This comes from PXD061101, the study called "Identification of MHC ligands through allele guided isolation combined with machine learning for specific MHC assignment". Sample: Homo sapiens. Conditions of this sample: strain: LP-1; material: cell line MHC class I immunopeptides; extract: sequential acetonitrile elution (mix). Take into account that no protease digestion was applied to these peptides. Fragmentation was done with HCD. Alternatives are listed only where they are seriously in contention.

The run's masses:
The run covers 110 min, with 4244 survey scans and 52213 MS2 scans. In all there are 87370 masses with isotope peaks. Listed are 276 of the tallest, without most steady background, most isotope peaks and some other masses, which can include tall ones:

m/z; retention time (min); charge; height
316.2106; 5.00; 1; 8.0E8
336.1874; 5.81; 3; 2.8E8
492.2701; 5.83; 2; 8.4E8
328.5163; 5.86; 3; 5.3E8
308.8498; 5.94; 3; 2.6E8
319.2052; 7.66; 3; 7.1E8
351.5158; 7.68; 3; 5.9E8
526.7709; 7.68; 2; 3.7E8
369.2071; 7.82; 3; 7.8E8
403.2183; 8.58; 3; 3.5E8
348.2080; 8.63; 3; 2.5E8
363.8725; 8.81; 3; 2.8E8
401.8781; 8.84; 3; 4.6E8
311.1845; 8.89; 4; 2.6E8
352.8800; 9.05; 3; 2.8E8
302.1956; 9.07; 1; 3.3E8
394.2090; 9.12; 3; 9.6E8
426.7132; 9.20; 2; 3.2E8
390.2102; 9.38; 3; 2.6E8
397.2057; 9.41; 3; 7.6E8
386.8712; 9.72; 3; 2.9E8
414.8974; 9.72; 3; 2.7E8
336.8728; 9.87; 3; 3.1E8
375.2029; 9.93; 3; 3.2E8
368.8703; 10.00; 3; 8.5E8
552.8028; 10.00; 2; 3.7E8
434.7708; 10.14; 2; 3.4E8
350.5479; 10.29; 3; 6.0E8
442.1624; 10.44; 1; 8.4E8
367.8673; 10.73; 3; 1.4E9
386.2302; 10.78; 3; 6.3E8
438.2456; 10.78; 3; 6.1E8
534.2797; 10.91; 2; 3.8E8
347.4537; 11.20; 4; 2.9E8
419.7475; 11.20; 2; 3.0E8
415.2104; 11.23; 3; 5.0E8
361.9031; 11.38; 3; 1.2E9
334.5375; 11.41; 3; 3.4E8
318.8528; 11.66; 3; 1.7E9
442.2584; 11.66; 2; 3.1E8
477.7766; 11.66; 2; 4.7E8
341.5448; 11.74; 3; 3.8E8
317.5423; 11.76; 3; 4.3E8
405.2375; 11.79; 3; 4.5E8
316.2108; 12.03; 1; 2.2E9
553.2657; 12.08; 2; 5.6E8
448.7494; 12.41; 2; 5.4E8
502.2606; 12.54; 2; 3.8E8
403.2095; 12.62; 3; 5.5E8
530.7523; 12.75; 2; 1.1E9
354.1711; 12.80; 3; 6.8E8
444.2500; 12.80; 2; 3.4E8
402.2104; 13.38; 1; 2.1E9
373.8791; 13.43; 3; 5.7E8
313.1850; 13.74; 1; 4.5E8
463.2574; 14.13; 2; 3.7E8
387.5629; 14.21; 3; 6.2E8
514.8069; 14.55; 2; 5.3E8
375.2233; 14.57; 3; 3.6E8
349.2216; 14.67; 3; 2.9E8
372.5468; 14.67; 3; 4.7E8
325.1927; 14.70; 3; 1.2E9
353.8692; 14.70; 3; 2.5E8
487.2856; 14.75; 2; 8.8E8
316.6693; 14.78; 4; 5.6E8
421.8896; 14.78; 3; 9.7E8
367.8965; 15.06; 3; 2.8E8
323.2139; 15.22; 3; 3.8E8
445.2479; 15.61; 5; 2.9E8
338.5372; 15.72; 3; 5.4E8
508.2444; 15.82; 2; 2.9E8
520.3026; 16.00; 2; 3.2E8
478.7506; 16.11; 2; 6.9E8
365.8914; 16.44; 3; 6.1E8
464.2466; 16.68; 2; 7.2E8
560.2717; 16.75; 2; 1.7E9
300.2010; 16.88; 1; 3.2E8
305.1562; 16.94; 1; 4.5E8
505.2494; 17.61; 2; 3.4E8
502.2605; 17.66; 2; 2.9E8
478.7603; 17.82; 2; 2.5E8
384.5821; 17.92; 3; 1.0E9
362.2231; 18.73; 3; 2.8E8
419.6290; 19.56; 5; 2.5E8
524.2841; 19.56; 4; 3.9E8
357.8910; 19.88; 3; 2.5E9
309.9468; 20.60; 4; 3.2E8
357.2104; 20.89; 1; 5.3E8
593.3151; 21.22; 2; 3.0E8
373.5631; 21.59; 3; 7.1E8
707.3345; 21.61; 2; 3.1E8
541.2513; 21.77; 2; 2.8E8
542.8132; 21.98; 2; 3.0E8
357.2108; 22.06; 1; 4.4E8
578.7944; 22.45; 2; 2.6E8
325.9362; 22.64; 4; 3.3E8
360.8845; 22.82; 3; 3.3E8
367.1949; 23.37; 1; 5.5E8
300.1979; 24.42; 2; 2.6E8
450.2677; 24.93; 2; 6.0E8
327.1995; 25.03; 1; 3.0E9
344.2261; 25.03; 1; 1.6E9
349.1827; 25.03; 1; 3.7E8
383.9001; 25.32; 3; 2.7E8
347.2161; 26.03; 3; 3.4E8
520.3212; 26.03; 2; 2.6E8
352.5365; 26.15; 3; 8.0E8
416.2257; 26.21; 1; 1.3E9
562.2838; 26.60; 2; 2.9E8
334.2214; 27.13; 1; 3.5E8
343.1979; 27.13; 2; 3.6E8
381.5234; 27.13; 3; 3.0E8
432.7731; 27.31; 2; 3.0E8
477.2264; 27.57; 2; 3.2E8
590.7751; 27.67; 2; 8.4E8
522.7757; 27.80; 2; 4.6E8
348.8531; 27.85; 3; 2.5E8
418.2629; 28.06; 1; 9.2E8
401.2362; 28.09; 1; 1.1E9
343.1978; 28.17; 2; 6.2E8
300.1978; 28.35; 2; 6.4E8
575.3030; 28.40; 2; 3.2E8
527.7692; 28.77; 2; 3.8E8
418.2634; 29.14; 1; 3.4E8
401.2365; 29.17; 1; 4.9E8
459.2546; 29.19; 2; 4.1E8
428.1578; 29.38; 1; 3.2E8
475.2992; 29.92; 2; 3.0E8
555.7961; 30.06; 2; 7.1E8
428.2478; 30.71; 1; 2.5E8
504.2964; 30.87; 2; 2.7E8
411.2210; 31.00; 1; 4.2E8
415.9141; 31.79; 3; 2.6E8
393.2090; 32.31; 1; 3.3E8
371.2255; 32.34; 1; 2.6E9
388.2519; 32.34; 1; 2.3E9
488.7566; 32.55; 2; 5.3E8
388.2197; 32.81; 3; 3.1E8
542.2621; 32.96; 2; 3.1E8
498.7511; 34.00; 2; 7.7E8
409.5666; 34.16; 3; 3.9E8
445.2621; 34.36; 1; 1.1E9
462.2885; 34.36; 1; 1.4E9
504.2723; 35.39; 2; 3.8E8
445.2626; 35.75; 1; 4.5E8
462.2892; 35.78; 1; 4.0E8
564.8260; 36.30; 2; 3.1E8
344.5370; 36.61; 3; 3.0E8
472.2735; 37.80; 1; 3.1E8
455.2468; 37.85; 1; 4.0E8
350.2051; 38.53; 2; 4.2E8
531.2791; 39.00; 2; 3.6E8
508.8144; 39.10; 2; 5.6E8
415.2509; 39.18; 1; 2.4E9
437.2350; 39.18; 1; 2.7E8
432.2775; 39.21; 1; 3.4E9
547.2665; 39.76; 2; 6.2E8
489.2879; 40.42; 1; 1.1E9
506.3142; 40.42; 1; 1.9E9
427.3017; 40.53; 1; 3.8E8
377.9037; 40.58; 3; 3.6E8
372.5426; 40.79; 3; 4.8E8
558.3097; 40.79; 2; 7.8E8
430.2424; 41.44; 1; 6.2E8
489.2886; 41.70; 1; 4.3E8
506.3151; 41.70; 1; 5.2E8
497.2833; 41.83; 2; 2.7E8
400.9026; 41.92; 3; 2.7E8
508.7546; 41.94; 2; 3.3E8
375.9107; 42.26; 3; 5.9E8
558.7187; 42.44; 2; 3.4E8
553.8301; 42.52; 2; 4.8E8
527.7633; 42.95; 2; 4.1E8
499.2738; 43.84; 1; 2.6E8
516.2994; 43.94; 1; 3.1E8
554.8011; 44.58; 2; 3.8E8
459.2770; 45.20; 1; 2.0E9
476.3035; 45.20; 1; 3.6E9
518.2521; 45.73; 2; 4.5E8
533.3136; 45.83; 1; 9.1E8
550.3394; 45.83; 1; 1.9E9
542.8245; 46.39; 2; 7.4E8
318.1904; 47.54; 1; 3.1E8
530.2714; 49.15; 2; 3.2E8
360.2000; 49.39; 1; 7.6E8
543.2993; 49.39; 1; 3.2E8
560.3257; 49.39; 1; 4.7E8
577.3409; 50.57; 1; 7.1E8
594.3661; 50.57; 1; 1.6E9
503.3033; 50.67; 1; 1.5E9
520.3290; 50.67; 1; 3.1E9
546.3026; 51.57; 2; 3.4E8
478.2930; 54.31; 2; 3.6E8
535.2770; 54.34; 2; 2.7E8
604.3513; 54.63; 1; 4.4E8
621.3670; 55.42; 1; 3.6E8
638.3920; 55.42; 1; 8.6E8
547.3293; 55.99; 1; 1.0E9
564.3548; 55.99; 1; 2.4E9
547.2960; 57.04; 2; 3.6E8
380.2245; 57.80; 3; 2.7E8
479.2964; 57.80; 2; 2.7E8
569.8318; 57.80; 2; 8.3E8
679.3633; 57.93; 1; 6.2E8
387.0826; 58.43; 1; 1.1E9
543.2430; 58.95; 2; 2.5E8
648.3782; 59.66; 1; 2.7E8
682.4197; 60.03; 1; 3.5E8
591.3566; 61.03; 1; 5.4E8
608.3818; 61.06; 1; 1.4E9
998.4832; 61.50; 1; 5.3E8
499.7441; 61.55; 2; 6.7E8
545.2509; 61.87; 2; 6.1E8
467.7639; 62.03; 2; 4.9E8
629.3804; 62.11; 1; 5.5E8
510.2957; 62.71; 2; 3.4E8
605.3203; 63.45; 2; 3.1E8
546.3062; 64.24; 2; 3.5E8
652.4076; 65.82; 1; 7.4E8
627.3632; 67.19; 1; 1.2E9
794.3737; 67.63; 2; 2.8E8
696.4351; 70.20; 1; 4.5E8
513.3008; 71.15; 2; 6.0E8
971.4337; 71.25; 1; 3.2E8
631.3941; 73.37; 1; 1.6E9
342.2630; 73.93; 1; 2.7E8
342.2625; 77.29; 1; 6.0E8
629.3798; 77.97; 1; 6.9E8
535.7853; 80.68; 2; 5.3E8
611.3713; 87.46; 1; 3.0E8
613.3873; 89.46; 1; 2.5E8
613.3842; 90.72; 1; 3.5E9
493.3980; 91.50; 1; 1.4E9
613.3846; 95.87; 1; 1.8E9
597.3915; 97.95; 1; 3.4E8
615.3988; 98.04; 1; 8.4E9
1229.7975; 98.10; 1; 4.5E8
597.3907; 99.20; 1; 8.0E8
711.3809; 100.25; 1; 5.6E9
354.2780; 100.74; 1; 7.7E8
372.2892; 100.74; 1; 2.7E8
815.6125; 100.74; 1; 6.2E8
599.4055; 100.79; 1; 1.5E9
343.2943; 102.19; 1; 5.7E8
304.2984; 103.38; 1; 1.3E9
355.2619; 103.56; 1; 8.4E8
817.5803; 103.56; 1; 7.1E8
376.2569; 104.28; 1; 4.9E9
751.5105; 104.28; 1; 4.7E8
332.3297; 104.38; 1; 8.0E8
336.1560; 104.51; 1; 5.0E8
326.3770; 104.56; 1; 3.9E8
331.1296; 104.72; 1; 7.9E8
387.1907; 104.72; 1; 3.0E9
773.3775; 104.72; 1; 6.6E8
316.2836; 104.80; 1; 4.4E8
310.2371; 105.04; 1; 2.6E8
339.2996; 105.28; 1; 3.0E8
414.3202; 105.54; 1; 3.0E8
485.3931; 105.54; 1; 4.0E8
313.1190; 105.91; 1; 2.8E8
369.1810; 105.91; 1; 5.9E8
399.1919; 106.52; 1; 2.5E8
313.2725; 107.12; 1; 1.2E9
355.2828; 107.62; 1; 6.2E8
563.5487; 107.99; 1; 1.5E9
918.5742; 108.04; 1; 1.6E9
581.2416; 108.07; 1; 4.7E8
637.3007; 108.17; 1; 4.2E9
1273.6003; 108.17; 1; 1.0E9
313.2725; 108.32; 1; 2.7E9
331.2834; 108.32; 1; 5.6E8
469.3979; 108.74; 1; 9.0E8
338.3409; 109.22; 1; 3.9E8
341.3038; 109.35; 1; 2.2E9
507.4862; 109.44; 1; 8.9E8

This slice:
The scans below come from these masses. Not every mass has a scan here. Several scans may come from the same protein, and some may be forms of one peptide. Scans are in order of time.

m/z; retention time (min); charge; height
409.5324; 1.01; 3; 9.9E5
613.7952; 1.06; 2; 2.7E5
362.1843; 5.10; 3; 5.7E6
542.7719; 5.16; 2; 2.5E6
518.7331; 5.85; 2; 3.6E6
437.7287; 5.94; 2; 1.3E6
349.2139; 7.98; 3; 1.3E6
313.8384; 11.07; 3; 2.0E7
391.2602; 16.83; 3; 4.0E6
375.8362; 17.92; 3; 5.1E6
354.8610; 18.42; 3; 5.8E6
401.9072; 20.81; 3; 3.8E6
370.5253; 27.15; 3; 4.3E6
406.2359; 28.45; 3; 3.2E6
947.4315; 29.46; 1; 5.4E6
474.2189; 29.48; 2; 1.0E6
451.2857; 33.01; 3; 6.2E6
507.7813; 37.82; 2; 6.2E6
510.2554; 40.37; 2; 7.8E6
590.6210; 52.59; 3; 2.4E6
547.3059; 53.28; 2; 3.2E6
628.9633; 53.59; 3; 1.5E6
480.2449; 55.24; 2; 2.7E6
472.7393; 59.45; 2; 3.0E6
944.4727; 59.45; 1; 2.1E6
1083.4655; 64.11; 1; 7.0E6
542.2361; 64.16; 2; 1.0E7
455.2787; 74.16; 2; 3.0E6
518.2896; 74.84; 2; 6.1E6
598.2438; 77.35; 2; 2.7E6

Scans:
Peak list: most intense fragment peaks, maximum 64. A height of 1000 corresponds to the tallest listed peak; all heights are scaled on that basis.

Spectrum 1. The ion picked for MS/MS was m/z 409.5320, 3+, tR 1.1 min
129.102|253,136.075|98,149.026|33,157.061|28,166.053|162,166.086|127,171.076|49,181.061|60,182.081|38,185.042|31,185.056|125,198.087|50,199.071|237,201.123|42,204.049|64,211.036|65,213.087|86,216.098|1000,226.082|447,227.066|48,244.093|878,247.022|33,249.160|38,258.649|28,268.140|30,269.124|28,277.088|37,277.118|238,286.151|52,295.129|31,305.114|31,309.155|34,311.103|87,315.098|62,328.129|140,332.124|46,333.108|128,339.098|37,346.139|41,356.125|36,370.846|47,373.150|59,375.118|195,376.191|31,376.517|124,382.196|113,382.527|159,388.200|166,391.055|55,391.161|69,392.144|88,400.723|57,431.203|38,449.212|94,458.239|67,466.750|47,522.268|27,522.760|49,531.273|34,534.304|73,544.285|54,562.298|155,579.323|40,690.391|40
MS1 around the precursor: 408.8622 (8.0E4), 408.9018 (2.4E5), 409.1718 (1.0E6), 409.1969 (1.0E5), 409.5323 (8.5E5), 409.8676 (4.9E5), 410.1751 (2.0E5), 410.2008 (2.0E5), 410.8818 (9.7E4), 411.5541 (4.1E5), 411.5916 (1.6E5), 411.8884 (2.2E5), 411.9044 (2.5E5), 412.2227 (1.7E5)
Assignments:
ion	m/z
y1	166.053
b2	286.151
b3	449.212
b4	562.298
b5	690.391
b7++	466.750
b8++	531.273
y2-H2O	277.088
b2-H2O	268.140
b2-NH3	269.124
b3-H2O	431.203
b4-H2O	544.285
b6-H2O++	400.723
b7-NH3++	458.239
b8-H2O++	522.268
b8-NH3++	522.760
a4	534.304
parent-CH4SO+++	388.200
immonium Y	136.075
Best match: ERYLKQNEM[Oxidation] [99%]
Source protein: Methylcytosine dioxygenase TET2 (TET2, Q6N021)

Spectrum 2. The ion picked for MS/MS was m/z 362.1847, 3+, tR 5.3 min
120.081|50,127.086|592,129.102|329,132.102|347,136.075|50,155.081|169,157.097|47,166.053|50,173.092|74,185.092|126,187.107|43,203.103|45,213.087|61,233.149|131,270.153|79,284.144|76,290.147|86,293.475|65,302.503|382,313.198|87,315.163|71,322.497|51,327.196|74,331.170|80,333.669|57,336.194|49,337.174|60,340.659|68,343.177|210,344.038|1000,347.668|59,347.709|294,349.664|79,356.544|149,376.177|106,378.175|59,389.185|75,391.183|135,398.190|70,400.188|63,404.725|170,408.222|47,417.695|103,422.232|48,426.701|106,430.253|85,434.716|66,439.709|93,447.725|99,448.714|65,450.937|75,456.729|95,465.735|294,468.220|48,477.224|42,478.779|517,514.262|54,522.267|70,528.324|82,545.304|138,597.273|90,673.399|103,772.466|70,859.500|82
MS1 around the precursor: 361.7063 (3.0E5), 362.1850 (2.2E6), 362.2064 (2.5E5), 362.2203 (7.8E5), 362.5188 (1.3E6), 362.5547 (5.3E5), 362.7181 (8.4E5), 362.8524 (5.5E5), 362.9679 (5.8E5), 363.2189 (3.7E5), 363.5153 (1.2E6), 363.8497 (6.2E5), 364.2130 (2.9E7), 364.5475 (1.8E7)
Assignments:
ion	m/z
y1	132.102
y2	233.149
y7++	408.222
y8++	465.735
y9++	514.262
y9+++	343.177
b2	155.081
b7++	376.177
b8++	426.701
b9++	477.224
y8-H2O++	456.729
b8-H2O++	417.695
b9-H2O++	468.220
a2	127.086
Best match: GPDSTRHTTL [98%]
Source protein: Max dimerization protein 4 (MXD4, Q14582)

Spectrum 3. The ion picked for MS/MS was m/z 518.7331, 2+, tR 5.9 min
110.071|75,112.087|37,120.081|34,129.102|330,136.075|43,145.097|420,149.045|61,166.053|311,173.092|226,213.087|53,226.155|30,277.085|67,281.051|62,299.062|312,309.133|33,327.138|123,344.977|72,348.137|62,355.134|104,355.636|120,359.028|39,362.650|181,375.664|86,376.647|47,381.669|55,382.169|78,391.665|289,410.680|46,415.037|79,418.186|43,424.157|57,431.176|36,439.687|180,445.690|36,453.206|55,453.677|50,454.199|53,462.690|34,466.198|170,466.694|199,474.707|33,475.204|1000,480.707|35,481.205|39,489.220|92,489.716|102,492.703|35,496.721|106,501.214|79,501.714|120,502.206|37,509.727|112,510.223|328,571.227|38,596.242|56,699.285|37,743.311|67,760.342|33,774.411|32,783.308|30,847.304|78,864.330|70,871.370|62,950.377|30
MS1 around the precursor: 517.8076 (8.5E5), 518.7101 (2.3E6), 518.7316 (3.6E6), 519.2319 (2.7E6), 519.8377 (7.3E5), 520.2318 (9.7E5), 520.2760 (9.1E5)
Assignments: no assignments
Best match: not identified

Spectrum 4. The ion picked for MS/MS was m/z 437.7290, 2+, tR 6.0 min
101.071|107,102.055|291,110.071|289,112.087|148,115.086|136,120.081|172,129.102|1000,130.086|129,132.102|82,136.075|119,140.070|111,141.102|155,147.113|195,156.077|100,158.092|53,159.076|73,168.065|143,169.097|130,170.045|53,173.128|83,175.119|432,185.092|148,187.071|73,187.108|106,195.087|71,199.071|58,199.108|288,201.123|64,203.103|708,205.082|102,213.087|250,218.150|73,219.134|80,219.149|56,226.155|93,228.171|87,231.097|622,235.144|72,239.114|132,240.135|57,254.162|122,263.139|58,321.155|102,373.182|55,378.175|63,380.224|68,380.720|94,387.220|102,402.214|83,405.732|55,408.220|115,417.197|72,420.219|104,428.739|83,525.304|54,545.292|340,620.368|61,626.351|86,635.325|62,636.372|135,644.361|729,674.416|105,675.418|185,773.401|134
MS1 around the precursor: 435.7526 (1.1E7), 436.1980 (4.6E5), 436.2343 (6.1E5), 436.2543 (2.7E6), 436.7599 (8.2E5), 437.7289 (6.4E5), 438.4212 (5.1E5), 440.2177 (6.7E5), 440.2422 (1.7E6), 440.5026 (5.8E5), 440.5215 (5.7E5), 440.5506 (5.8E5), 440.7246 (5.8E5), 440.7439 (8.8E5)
Assignments: no assignments
Best match: unknown

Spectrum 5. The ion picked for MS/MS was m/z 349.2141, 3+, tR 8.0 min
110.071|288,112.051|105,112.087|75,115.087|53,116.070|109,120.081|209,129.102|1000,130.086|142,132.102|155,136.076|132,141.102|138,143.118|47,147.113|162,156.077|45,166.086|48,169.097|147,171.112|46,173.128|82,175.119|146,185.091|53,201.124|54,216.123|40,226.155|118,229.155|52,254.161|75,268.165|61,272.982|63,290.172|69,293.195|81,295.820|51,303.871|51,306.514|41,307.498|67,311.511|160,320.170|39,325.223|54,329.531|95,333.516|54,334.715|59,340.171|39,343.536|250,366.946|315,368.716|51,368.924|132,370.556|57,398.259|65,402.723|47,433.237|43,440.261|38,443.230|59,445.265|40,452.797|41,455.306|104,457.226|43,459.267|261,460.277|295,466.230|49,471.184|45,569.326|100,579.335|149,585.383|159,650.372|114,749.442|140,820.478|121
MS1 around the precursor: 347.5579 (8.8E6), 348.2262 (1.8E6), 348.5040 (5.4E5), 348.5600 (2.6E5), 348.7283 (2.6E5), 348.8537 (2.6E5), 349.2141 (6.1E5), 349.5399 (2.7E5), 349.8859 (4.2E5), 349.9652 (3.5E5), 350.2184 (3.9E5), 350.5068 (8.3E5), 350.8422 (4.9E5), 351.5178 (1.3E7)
Assignments:
ion	m/z
y1	132.102
y5	579.335
y5++	290.172
y6	650.372
y7	749.442
y8	820.478
y9++	459.267
y9+++	306.514
b2	226.155
y2-H2O	171.112
parent-NH3+++	343.536
int(PAV)	268.165
immonium H	110.071
immonium R-NH3	112.087
Best match: KPAVAPRHGL [99%]
Source protein: Protein PRRC2A (PRRC2A, P48634)

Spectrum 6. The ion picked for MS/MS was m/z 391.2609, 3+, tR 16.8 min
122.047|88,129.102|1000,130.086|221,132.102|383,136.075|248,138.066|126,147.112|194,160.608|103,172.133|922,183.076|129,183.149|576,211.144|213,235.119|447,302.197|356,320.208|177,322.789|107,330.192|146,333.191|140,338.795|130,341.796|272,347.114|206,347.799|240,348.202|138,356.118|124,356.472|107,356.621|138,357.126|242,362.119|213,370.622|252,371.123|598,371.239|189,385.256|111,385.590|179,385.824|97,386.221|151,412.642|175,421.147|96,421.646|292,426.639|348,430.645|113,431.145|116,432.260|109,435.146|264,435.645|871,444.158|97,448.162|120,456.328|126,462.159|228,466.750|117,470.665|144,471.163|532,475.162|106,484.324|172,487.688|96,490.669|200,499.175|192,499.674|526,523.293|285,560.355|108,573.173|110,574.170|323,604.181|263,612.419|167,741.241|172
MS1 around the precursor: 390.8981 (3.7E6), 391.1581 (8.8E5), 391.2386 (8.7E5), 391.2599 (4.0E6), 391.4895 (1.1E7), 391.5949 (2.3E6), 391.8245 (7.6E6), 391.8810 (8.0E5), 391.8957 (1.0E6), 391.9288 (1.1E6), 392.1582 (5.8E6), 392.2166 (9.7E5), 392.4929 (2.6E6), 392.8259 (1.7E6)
Assignments:
ion	m/z
y1	147.112
y2	333.191
y3	432.260
y4	560.355
b3	371.239
b4	484.324
b5	612.419
y1-H2O	129.102
y1-NH3	130.086
a4	456.328
parent-H2O+++	385.256
Best match: RTLLKKVWK [90%]
Source protein: Centrosomal protein POC5 (POC5, Q8NA72)

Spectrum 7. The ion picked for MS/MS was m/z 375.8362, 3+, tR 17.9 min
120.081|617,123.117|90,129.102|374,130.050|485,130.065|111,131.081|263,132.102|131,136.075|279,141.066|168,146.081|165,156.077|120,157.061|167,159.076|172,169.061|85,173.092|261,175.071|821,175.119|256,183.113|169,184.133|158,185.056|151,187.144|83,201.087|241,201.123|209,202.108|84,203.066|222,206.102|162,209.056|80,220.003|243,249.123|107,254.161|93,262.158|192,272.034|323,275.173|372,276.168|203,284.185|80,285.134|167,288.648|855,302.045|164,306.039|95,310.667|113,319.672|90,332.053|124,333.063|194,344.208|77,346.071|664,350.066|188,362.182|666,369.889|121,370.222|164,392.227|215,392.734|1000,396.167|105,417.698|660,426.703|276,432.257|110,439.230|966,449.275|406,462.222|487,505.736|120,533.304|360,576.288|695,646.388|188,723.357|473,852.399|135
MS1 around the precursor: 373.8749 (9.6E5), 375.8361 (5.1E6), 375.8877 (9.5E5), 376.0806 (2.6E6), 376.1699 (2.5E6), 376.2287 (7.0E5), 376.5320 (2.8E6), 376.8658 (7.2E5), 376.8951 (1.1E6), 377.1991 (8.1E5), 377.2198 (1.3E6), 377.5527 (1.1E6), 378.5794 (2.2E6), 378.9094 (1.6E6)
Assignments:
ion	m/z
y1	175.119
y2	276.168
y3	439.230
y4	576.288
y4++	288.648
y5	723.357
y5++	362.182
y6	852.399
y6++	426.703
y7++	462.222
y8++	505.736
b2	203.066
y6-H2O++	417.698
b2-H2O	185.056
a2	175.071
int(SA-CO)	131.081
int(SA-H2O)	141.066
int(SA)	159.076
int(AE-CO)	173.092
int(AE)	201.087
int(FH)	285.134
immonium F	120.081
immonium Y	136.075
Best match: DSAEFHYTR [99%]
Source protein: Zinc finger and BTB domain-containing protein 43 (ZBTB43, O43298)

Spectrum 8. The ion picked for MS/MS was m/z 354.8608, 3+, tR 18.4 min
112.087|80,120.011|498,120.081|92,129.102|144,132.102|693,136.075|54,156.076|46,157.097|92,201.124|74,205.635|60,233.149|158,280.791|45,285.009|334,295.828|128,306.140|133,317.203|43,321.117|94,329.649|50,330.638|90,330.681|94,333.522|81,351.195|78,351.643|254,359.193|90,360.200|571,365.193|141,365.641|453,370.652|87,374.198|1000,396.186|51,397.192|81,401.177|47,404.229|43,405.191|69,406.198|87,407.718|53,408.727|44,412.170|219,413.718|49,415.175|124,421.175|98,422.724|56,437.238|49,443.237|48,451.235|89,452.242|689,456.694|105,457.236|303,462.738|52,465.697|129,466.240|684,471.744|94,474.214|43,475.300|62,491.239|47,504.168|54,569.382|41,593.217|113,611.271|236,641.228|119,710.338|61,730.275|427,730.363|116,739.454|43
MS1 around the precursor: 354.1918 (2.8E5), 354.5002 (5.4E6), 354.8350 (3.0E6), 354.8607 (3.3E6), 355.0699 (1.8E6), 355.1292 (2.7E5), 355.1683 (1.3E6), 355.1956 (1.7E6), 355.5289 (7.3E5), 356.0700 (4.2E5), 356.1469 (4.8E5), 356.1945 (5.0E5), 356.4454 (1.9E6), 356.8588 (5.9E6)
Assignments:
ion	m/z
y1	132.102
b3++	205.635
b5++	330.681
b6++	374.198
b7++	422.724
b8++	466.240
y2-H2O	201.124
b6-NH3	730.363
b6-H2O++	365.193
b7-H2O++	413.718
b8-H2O++	457.236
immonium R-NH3	112.087
immonium Y	136.075
Best match: RPRYSSPSL [98%]
Source protein: Contactin-5 (CNTN5, O94779)

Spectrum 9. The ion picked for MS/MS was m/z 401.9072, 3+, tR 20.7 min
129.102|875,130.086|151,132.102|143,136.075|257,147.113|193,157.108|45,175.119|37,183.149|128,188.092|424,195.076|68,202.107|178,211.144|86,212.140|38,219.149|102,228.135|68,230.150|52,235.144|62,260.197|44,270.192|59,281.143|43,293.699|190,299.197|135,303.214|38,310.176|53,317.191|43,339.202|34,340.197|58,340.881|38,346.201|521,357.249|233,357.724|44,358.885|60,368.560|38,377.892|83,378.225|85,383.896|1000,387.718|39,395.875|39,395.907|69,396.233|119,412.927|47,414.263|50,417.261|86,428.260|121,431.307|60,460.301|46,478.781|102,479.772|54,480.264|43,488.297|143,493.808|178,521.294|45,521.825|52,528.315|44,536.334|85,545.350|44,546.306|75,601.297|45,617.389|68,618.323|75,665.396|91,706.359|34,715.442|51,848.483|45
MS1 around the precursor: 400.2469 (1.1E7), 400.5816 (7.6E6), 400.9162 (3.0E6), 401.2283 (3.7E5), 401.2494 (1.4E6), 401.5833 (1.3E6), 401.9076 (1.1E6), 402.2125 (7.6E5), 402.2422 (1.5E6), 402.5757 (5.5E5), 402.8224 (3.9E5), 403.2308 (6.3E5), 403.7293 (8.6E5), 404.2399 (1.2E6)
Assignments:
ion	m/z
y1	147.113
y2	260.197
y3	357.249
y5++	293.699
y7	848.483
b5	618.323
y1-H2O	129.102
y1-NH3	130.086
y8-H2O++	479.772
y8-NH3++	480.264
b2-NH3	211.144
b3-NH3	339.202
b5-NH3	601.297
parent-H2O+++	395.907
parent-NH3+++	396.233
Best match: KVQFDTKPLK [95%]
Source protein: NFX1-type zinc finger-containing protein 1 (ZNFX1, Q9P2E3)

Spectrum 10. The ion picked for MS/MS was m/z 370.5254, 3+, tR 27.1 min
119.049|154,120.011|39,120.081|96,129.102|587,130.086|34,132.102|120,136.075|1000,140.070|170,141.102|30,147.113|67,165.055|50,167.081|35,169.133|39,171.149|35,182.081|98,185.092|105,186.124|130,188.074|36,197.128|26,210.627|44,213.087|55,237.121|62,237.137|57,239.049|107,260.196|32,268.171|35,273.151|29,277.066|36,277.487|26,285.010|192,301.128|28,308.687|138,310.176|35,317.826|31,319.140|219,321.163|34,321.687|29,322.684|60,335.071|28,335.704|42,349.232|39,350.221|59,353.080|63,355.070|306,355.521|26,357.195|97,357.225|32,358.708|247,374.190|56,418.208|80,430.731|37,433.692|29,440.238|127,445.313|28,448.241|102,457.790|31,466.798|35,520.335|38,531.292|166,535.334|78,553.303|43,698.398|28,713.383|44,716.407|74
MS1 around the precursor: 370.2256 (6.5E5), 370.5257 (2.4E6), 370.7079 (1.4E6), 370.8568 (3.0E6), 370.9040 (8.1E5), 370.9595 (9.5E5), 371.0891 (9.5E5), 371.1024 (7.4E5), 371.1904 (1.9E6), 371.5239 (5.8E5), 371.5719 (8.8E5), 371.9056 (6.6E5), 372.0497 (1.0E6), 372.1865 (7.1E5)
Assignments:
ion	m/z
y1	182.081
y2	319.140
y3	418.208
y4	531.292
y6	716.407
y6++	358.708
y7++	440.238
y2-H2O	301.128
y5-NH3++	321.687
b2-H2O	213.087
immonium Y	136.075
Best match: ETYGKIVHY [99%]
Source protein: Myotonin-protein kinase (DMPK, Q09013)

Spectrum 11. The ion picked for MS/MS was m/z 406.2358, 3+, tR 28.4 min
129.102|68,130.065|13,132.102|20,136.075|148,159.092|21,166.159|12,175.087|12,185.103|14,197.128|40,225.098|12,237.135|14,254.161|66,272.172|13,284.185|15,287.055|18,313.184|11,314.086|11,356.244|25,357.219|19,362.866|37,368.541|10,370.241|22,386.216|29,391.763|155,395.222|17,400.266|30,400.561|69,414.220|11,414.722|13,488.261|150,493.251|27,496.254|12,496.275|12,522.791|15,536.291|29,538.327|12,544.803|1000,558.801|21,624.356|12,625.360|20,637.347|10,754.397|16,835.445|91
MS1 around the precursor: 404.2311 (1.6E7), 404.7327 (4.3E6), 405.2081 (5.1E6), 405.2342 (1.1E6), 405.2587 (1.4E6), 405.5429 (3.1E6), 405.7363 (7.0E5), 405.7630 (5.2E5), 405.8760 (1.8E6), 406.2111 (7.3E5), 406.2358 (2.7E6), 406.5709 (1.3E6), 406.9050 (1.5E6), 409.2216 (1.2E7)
Assignments:
ion	m/z
y1	132.102
y4	637.347
y6	835.445
y7++	496.275
y8++	544.803
y8-NH3++	536.291
parent-NH3+++	400.561
int(PR)	254.161
immonium Y	136.075
immonium W	159.092
Best match: KPRPTYRWL [99%]
Source protein: Contactin-5 (CNTN5, O94779)

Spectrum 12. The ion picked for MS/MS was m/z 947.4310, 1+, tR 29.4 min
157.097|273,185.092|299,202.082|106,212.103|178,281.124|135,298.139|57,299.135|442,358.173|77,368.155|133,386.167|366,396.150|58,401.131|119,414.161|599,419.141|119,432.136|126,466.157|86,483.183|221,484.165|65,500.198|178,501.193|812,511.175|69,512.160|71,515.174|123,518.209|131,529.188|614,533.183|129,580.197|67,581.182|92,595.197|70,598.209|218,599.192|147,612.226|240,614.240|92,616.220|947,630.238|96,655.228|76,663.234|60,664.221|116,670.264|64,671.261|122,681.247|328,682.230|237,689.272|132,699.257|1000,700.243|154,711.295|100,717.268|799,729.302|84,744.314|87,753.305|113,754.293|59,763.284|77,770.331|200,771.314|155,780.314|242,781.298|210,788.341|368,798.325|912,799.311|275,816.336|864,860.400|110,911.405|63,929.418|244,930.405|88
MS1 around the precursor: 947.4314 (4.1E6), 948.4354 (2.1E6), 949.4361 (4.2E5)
Assignments:
ion	m/z
y8	860.400
b2	185.092
b3	299.135
b4	386.167
b5	501.193
b6	616.220
b7	717.268
b8	816.336
b4-H2O	368.155
b5-H2O	483.183
b5-NH3	484.165
b6-H2O	598.209
b6-NH3	599.192
b7-H2O	699.257
b7-NH3	700.243
b8-H2O	798.325
b8-NH3	799.311
a2	157.097
a4	358.173
a7	689.272
a8	788.341
parent-H2O	929.418
parent-NH3	930.405
int(NS)	202.082
int(PN)	212.103
int(PNSD)	414.161
int(SDDT)	419.141
int(NSDD)	432.136
int(PNSDD)	529.188
int(PNSDDT)	630.238
Best match: SPNSDDTVL [99%]
Source protein: Armadillo repeat-containing X-linked protein 3 (ARMCX3, Q9UH62)

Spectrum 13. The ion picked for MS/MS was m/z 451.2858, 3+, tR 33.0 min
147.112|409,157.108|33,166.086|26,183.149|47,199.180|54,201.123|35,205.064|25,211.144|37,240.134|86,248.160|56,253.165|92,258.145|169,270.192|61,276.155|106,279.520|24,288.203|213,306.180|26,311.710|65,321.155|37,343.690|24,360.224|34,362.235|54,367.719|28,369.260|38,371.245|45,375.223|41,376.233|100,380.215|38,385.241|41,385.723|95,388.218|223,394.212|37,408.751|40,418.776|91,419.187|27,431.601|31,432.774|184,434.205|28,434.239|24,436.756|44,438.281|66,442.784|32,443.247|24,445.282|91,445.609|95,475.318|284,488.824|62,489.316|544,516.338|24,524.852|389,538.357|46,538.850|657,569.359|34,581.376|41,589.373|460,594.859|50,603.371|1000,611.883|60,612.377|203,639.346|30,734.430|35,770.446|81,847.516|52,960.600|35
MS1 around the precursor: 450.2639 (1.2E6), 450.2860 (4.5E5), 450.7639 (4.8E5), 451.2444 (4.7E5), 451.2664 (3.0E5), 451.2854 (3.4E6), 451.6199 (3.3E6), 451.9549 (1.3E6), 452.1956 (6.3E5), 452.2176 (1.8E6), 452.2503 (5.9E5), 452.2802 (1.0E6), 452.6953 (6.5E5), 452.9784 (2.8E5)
Assignments:
ion	m/z
y1	147.112
y2	276.155
y3	375.223
b2	270.192
b3	369.260
b5++	311.710
b6++	376.233
b7++	432.774
b8++	489.316
b9++	538.850
b10++	603.371
y2-H2O	258.145
y10-H2O++	589.373
b2-NH3	253.165
b6-NH3	734.430
b6-NH3++	367.719
b7-NH3	847.516
b8-NH3	960.600
b10-NH3++	594.859
parent-H2O+++	445.282
parent-NH3+++	445.609
Best match: RLVPREIIVEK [99%]
Source protein: Protein SLX4IP (SLX4IP, Q5VYV7)

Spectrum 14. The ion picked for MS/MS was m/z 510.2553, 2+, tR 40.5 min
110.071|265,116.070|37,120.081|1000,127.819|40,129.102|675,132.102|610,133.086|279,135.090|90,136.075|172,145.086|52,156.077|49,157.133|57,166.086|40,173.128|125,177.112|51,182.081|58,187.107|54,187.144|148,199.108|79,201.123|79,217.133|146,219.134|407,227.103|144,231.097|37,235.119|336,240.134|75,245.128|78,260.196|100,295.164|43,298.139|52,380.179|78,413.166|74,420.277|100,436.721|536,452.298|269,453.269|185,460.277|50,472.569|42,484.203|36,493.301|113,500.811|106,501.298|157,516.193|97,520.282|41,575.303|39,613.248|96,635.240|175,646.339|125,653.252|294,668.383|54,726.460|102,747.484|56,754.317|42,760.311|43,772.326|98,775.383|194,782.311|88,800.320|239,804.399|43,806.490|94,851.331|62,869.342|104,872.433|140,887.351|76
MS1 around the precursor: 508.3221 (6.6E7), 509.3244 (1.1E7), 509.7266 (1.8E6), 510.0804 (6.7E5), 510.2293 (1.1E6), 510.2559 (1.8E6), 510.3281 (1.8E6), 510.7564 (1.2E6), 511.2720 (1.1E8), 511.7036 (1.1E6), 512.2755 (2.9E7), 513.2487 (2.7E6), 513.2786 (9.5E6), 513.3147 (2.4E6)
Assignments:
ion	m/z
y1	132.102
y2	260.196
y4	460.277
y5	575.303
y6	646.339
y7	775.383
y8	872.433
y8++	436.721
b2	245.128
b7	760.311
a2	217.133
int(PEA)	298.139
int(PEAD)	413.166
int(PEADA)	484.203
int(PEADAE)	613.248
immonium F	120.081
Best match: FPEADAEKL [99%]
Source protein: Histone-lysine N-methyltransferase 2D (KMT2D, O14686)

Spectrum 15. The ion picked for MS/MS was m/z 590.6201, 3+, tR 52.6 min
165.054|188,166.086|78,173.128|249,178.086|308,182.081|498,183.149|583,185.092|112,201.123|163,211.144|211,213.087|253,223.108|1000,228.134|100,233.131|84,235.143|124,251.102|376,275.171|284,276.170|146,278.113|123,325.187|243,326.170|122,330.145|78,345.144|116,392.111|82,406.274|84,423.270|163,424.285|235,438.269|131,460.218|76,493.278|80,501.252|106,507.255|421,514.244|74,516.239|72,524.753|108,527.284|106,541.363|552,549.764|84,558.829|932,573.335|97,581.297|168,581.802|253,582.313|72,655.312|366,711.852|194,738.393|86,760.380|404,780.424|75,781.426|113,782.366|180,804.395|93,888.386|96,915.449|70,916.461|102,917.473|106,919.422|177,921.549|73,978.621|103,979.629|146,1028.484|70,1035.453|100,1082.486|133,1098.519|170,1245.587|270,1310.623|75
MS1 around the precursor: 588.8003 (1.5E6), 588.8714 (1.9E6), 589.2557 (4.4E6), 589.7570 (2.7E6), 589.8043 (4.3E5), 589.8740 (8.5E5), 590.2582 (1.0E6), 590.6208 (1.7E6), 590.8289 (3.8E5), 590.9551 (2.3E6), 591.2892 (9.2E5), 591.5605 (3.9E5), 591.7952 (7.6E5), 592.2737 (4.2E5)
Assignments:
ion	m/z
y2	275.171
y4	493.278
y7	782.366
y8	919.422
y8++	460.218
y9	1082.486
y11++	655.312
y12++	711.852
y13++	760.380
y13+++	507.255
b2	251.102
b3-H2O	330.145
a2	223.108
int(PIN)	325.187
int(PINL)	438.269
int(PINLYH)	738.393
Best match: YSPINLYHSSDAFKQ [99%]
Source protein: Contactin-5 (CNTN5, O94779)

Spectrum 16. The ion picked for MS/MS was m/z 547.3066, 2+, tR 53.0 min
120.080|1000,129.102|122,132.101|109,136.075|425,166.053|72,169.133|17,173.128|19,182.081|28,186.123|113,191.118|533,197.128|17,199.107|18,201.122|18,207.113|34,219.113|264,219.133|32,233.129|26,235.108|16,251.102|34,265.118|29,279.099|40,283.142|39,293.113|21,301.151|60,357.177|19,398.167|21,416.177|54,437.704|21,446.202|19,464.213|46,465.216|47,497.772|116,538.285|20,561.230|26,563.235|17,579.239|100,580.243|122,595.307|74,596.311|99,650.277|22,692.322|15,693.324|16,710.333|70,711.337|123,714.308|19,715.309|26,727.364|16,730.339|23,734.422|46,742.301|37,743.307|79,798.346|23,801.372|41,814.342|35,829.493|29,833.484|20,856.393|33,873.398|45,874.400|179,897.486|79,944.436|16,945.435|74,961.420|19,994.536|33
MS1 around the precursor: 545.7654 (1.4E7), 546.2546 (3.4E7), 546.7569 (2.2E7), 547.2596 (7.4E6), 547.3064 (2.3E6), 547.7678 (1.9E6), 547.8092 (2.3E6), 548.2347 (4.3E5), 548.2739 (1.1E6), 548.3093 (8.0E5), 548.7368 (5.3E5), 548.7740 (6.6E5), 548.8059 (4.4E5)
Assignments:
ion	m/z
y1	166.053
y2	265.118
y6	734.422
y7	897.486
y8	994.536
y8++	497.772
b2	197.128
b7	829.493
y2-CH4SO	201.122
y7-CH4SO	833.484
a2	169.133
immonium Y	136.075
Best match: VPYLRVTVM[Oxidation] [95%]
Source protein: Lymphocyte transmembrane adapter 1 (LAX1, Q8IWV1)
Another precursor seems to contribute: FAYDGKDYL [z=2] - y1 132.101, b2 219.113, y4 538.285, y5 595.307, y6 710.333, y7 873.398, y8 944.436

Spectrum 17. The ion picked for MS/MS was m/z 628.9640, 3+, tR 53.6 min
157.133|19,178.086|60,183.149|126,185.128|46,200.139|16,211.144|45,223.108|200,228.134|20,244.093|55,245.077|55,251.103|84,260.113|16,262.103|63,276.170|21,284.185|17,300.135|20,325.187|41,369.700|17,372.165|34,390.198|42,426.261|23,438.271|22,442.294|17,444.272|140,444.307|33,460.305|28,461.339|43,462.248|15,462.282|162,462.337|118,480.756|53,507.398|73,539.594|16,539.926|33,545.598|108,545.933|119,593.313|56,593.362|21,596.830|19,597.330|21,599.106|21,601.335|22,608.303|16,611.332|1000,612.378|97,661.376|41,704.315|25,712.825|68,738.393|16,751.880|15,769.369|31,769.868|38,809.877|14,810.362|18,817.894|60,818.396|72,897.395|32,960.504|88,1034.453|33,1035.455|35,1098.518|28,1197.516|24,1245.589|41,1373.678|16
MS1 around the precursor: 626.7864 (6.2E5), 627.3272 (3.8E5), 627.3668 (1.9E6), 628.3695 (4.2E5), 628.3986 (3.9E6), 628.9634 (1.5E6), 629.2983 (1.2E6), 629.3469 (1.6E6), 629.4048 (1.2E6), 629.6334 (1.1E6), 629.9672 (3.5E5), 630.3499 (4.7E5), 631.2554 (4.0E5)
Compared with scan 15, this peptide measures about 115.03 Da heavier. The peaks in common include that scan's b2. Moved by the same mass: scan 15's y2 to 390.198 (y3 here), y4 to 608.303 (y5 here), y7 to 897.395 (y8 here), y8 to 1034.453 (y9 here), y9 to 1197.516 (y10 here).
Assignments:
ion	m/z
y2	262.103
y3	390.198
y5	608.303
y7	810.362
y8	897.395
y9	1034.453
y10	1197.516
y12++	712.825
y13++	769.369
y14++	817.894
y14+++	545.598
b2	251.103
y2-H2O	244.093
y2-NH3	245.077
y12-NH3++	704.315
a2	223.108
int(PIN)	325.187
int(PINL)	438.271
int(PINLY)	601.335
int(PINLYH)	738.393
y14+++ M+1	545.933
y13++ M+1	769.868
y14++ M+1	818.396
y9 M+1	1035.455
Best match: YSPINLYHSSDAFKQD [99%]
Source protein: Contactin-5 (CNTN5, O94779)

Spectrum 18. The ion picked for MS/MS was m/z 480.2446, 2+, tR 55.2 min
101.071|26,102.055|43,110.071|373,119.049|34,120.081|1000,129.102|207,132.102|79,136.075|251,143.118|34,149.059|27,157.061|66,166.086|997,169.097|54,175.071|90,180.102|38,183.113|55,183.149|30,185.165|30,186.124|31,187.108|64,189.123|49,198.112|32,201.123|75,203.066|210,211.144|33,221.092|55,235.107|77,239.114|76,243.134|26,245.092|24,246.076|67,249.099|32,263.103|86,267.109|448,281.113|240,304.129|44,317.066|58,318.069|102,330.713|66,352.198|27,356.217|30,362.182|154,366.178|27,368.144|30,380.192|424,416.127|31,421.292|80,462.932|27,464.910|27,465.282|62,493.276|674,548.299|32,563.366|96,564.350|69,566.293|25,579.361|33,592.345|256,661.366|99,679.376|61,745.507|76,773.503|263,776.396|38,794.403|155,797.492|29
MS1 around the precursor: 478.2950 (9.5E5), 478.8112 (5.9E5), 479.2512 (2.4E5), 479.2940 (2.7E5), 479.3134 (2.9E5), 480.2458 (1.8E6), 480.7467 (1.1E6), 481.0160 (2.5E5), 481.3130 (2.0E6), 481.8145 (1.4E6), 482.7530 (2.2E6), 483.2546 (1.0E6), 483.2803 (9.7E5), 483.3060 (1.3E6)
Assignments:
ion	m/z
y1	166.086
y2	281.113
y3	368.144
b2	267.109
b3	380.192
b4	493.276
b5	592.345
b6	679.376
b7	794.403
y2-H2O	263.103
b2-H2O	249.099
b3-H2O	362.182
b6-H2O	661.366
b7-H2O	776.396
a2	239.114
a3	352.198
a4	465.282
a5	564.350
int(VS-H2O)	169.097
int(SD-CO)	175.071
int(VS)	187.108
int(SD)	203.066
int(EI)	243.134
int(EIL)	356.217
immonium E	102.055
immonium H	110.071
immonium F	120.081
Best match: HEILVSDF [99%]
Source protein: Centrosomal protein POC5 (POC5, Q8NA72)

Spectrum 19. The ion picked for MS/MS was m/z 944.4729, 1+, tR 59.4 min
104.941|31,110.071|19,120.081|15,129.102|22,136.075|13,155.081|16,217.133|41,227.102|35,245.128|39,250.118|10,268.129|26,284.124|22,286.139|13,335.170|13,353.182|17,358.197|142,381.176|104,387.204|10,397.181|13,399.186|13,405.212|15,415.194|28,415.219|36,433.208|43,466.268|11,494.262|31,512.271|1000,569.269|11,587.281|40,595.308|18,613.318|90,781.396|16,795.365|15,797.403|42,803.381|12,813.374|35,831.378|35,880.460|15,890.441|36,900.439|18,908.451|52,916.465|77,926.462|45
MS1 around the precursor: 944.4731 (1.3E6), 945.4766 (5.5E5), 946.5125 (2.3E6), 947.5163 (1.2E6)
Assignments:
ion	m/z
y3	358.197
y4	415.219
y5	512.271
y6	613.318
y8	797.403
b2	245.128
b4	433.208
b6	587.281
b8	813.374
y5-H2O	494.262
y6-H2O	595.308
b4-H2O	415.194
b6-H2O	569.269
b8-H2O	795.365
a2	217.133
a4	405.212
parent-H2O	926.462
int(PG)	155.081
int(PE)	227.102
int(PST-H2O)	268.129
int(GPE)	284.124
int(PST)	286.139
int(TPGP)	353.182
int(PGPE)	381.176
immonium F	120.081
Best match: FPSTPGPEL [99%]
Source protein: Histone-lysine N-methyltransferase 2D (KMT2D, O14686)

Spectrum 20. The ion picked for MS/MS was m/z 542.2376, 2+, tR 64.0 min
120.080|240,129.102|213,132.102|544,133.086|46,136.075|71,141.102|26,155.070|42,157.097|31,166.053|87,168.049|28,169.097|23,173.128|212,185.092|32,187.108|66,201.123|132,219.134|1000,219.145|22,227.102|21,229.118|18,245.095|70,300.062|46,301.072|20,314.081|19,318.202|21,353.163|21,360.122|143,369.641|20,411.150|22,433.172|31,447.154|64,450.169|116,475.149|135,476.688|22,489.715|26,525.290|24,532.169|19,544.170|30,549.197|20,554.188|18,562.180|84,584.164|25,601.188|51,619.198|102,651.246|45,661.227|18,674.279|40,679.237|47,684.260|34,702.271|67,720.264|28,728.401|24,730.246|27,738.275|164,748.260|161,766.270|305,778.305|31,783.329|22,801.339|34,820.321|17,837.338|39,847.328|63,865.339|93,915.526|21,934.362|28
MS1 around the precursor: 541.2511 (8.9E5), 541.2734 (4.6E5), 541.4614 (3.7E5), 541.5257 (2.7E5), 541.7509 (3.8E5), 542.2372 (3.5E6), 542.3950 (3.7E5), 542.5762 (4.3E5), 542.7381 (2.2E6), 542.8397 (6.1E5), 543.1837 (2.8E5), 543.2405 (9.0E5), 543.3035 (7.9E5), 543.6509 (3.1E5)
Assignments:
ion	m/z
y1	132.102
y2	219.134
y3	318.202
b2	185.092
b4	447.154
b5	562.180
b6	619.198
b7	766.270
b8	865.339
y2-H2O	201.123
b5-H2O	544.170
b6-H2O	601.188
b7-CH4SO	702.271
b7-H2O	748.260
b8-CH4SO	801.339
b8-H2O	847.328
b9-H2O	934.362
a2	157.097
a7	738.275
a8	837.338
int(VS-H2O)	169.097
int(VS)	187.108
int(PM[Oxidation])	245.095
int(PM[Oxidation]D)	360.122
int(PM[Oxidation]DD)	475.149
int(PM[Oxidation]DDG)	532.169
int(PM[Oxidation]DDGF)	679.237
immonium F	120.080
Best match: SPM[Oxidation]DDGFVSL [99%]
Source protein: Protein farnesyltransferase/geranylgeranyltransferase type-1 subunit alpha (FNTA, P49354)

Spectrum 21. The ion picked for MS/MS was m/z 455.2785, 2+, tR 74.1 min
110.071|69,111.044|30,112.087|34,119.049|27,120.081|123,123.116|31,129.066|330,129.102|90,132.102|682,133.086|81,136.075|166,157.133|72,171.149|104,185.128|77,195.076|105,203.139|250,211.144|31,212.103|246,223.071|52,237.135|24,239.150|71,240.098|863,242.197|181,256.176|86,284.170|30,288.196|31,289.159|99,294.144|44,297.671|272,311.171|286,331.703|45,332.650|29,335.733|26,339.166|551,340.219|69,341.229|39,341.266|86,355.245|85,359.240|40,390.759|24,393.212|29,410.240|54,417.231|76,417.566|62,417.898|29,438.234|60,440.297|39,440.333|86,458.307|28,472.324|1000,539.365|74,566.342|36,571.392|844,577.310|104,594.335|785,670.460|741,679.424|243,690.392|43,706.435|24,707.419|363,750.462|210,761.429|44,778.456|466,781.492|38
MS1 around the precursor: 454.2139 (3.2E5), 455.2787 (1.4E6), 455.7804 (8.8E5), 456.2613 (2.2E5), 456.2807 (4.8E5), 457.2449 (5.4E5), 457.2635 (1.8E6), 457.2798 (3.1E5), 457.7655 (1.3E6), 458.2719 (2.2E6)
Assignments:
ion	m/z
y1	132.102
y2	203.139
y4	472.324
y5	571.392
y6	670.460
y6++	335.733
b2	240.098
b3	339.166
b4	438.234
b5	594.335
b5++	297.671
b6	707.419
b7	778.456
y2-H2O	185.128
y7-NH3	781.492
b2-NH3	223.071
b5-NH3	577.310
b5-NH3++	289.159
b6-NH3	690.392
b7-NH3	761.429
a2	212.103
a3	311.171
a4	410.240
a5	566.342
a6	679.424
a7	750.462
int(VR)	256.176
int(RIA)	341.229
int(VVR)	355.245
int(VRIA)	440.297
immonium R-NH3	112.087
Best match: [Gln->pyro-Glu]-QQVVRIAL [99%]
Source protein: Tumor protein p63-regulated gene 1-like protein (TPRG1L, Q5T0D9)

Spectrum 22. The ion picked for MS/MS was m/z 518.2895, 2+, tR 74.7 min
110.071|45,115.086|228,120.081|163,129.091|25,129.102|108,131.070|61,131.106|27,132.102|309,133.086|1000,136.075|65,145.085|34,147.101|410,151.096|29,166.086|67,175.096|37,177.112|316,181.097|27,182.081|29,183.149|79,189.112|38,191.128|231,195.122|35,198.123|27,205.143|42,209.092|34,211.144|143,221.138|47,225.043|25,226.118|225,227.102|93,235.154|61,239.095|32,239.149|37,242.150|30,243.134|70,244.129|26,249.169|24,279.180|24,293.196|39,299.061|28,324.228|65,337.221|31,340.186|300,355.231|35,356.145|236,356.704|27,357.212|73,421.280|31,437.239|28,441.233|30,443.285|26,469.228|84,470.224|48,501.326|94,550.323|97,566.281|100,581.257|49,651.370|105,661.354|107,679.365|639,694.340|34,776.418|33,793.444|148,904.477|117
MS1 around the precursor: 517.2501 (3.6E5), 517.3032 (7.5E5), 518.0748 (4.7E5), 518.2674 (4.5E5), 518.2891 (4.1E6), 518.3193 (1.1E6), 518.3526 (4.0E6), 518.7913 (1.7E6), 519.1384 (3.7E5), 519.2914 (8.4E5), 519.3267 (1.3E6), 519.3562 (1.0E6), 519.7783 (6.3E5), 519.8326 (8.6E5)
Assignments:
ion	m/z
y1	132.102
y3	357.212
b2	211.144
b3	324.228
b4	421.280
b5	550.323
b6	679.365
b7	776.418
b8	904.477
y2-H2O	242.150
y2-NH3	243.134
y3-NH3	340.186
y4-NH3	469.228
y6-H2O	694.340
b6-H2O	661.354
a2	183.149
a6	651.370
int(PEE)	356.145
int(PLPE)	437.239
int(PLPEE)	566.281
int(PEEPQ)	581.257
Best match: LPLPEEPQL [99%]
Source protein: Histone-lysine N-methyltransferase 2D (KMT2D, O14686)

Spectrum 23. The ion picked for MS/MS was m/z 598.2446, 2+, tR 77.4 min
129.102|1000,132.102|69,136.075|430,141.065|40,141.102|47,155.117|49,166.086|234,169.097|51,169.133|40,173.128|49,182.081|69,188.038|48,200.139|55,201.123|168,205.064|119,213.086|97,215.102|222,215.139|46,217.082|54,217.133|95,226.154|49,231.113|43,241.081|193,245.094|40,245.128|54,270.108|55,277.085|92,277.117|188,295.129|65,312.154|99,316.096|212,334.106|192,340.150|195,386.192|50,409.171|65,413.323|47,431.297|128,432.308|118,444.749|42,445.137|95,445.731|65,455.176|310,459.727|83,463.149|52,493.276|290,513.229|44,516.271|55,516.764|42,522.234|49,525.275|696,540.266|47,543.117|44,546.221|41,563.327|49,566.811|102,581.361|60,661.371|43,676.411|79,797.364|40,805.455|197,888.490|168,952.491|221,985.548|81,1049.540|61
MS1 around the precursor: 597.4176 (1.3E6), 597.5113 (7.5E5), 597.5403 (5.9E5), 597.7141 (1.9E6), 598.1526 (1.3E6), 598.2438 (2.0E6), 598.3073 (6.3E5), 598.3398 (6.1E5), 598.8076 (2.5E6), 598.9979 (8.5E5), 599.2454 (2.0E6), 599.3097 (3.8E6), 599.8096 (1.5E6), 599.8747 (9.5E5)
Assignments:
ion	m/z
y1	166.086
y2	295.129
b2	241.081
b3	340.150
b4	455.176
y2-H2O	277.117
a2	213.086
a3	312.154
Best match: [Gln->pyro-Glu]-QEVDIEGM[Oxidation]EF [99%]
Source protein: Max dimerization protein 4 (MXD4, Q14582)
Another precursor seems to contribute: FPM[Oxidation]ELRQFL [z=2] - y1 132.102, b2 245.128, y4 563.327, y5 676.411, y6 805.455, y7 952.491, y8 1049.540

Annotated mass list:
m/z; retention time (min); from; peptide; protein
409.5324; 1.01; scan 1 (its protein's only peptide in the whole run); ERYLKQNEM[Oxidation]; TET2 (rests on one peptide)
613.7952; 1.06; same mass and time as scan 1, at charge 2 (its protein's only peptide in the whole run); ERYLKQNEM[Oxidation]; TET2 (rests on one peptide)
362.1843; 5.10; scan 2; GPDSTRHTTL; MXD4
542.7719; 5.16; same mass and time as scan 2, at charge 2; GPDSTRHTTL; MXD4
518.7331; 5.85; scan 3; unknown; -
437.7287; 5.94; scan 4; unknown; -
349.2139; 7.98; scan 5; KPAVAPRHGL; PRRC2A
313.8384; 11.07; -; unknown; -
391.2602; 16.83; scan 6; RTLLKKVWK; POC5
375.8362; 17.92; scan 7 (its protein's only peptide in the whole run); DSAEFHYTR; ZBTB43 (rests on one peptide)
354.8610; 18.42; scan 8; RPRYSSPSL; CNTN5
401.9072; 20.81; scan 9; KVQFDTKPLK; ZNFX1
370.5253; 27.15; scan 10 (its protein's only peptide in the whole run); ETYGKIVHY; DMPK (rests on one peptide)
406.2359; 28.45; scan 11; KPRPTYRWL; CNTN5
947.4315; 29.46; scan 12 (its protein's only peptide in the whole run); SPNSDDTVL; ARMCX3 (rests on one peptide)
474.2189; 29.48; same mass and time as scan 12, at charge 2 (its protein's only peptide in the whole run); SPNSDDTVL; ARMCX3 (rests on one peptide)
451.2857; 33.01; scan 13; RLVPREIIVEK; SLX4IP
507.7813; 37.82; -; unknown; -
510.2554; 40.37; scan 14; FPEADAEKL; KMT2D
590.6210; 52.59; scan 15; YSPINLYHSSDAFKQ; CNTN5
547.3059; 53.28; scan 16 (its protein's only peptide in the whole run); VPYLRVTVM[Oxidation]; LAX1 (rests on one peptide)
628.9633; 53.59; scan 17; YSPINLYHSSDAFKQD; CNTN5
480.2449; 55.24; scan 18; HEILVSDF; POC5
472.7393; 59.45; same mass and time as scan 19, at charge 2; FPSTPGPEL; KMT2D
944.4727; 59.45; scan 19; FPSTPGPEL; KMT2D
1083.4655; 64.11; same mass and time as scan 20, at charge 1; SPM[Oxidation]DDGFVSL; FNTA
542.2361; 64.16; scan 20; SPM[Oxidation]DDGFVSL; FNTA
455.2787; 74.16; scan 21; [Gln->pyro-Glu]-QQVVRIAL; TPRG1L
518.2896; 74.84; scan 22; LPLPEEPQL; KMT2D
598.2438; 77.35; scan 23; [Gln->pyro-Glu]-QEVDIEGM[Oxidation]EF; MXD4

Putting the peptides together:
- Scans 2 and 23: 2 peptides of Max dimerization protein 4 (MXD4, Q14582). These scans cover residues 83-92 and 157-166 of its 209 residues.
- Scans 6 and 18: 2 peptides of Centrosomal protein POC5 (POC5, Q8NA72). These scans cover residues 142-149 and 278-286 of its 575 residues.
- Scans 8, 11, 15 and 17: 4 peptides of Contactin-5 (CNTN5, O94779). These scans cover residues 51-59, 77-92 and 416-424 of its 1100 residues.
- Scans 14, 19 and 22: 3 peptides of Histone-lysine N-methyltransferase 2D (KMT2D, O14686). These scans cover residues 726-734, 2837-2845 and 3556-3564 of its 5537 residues.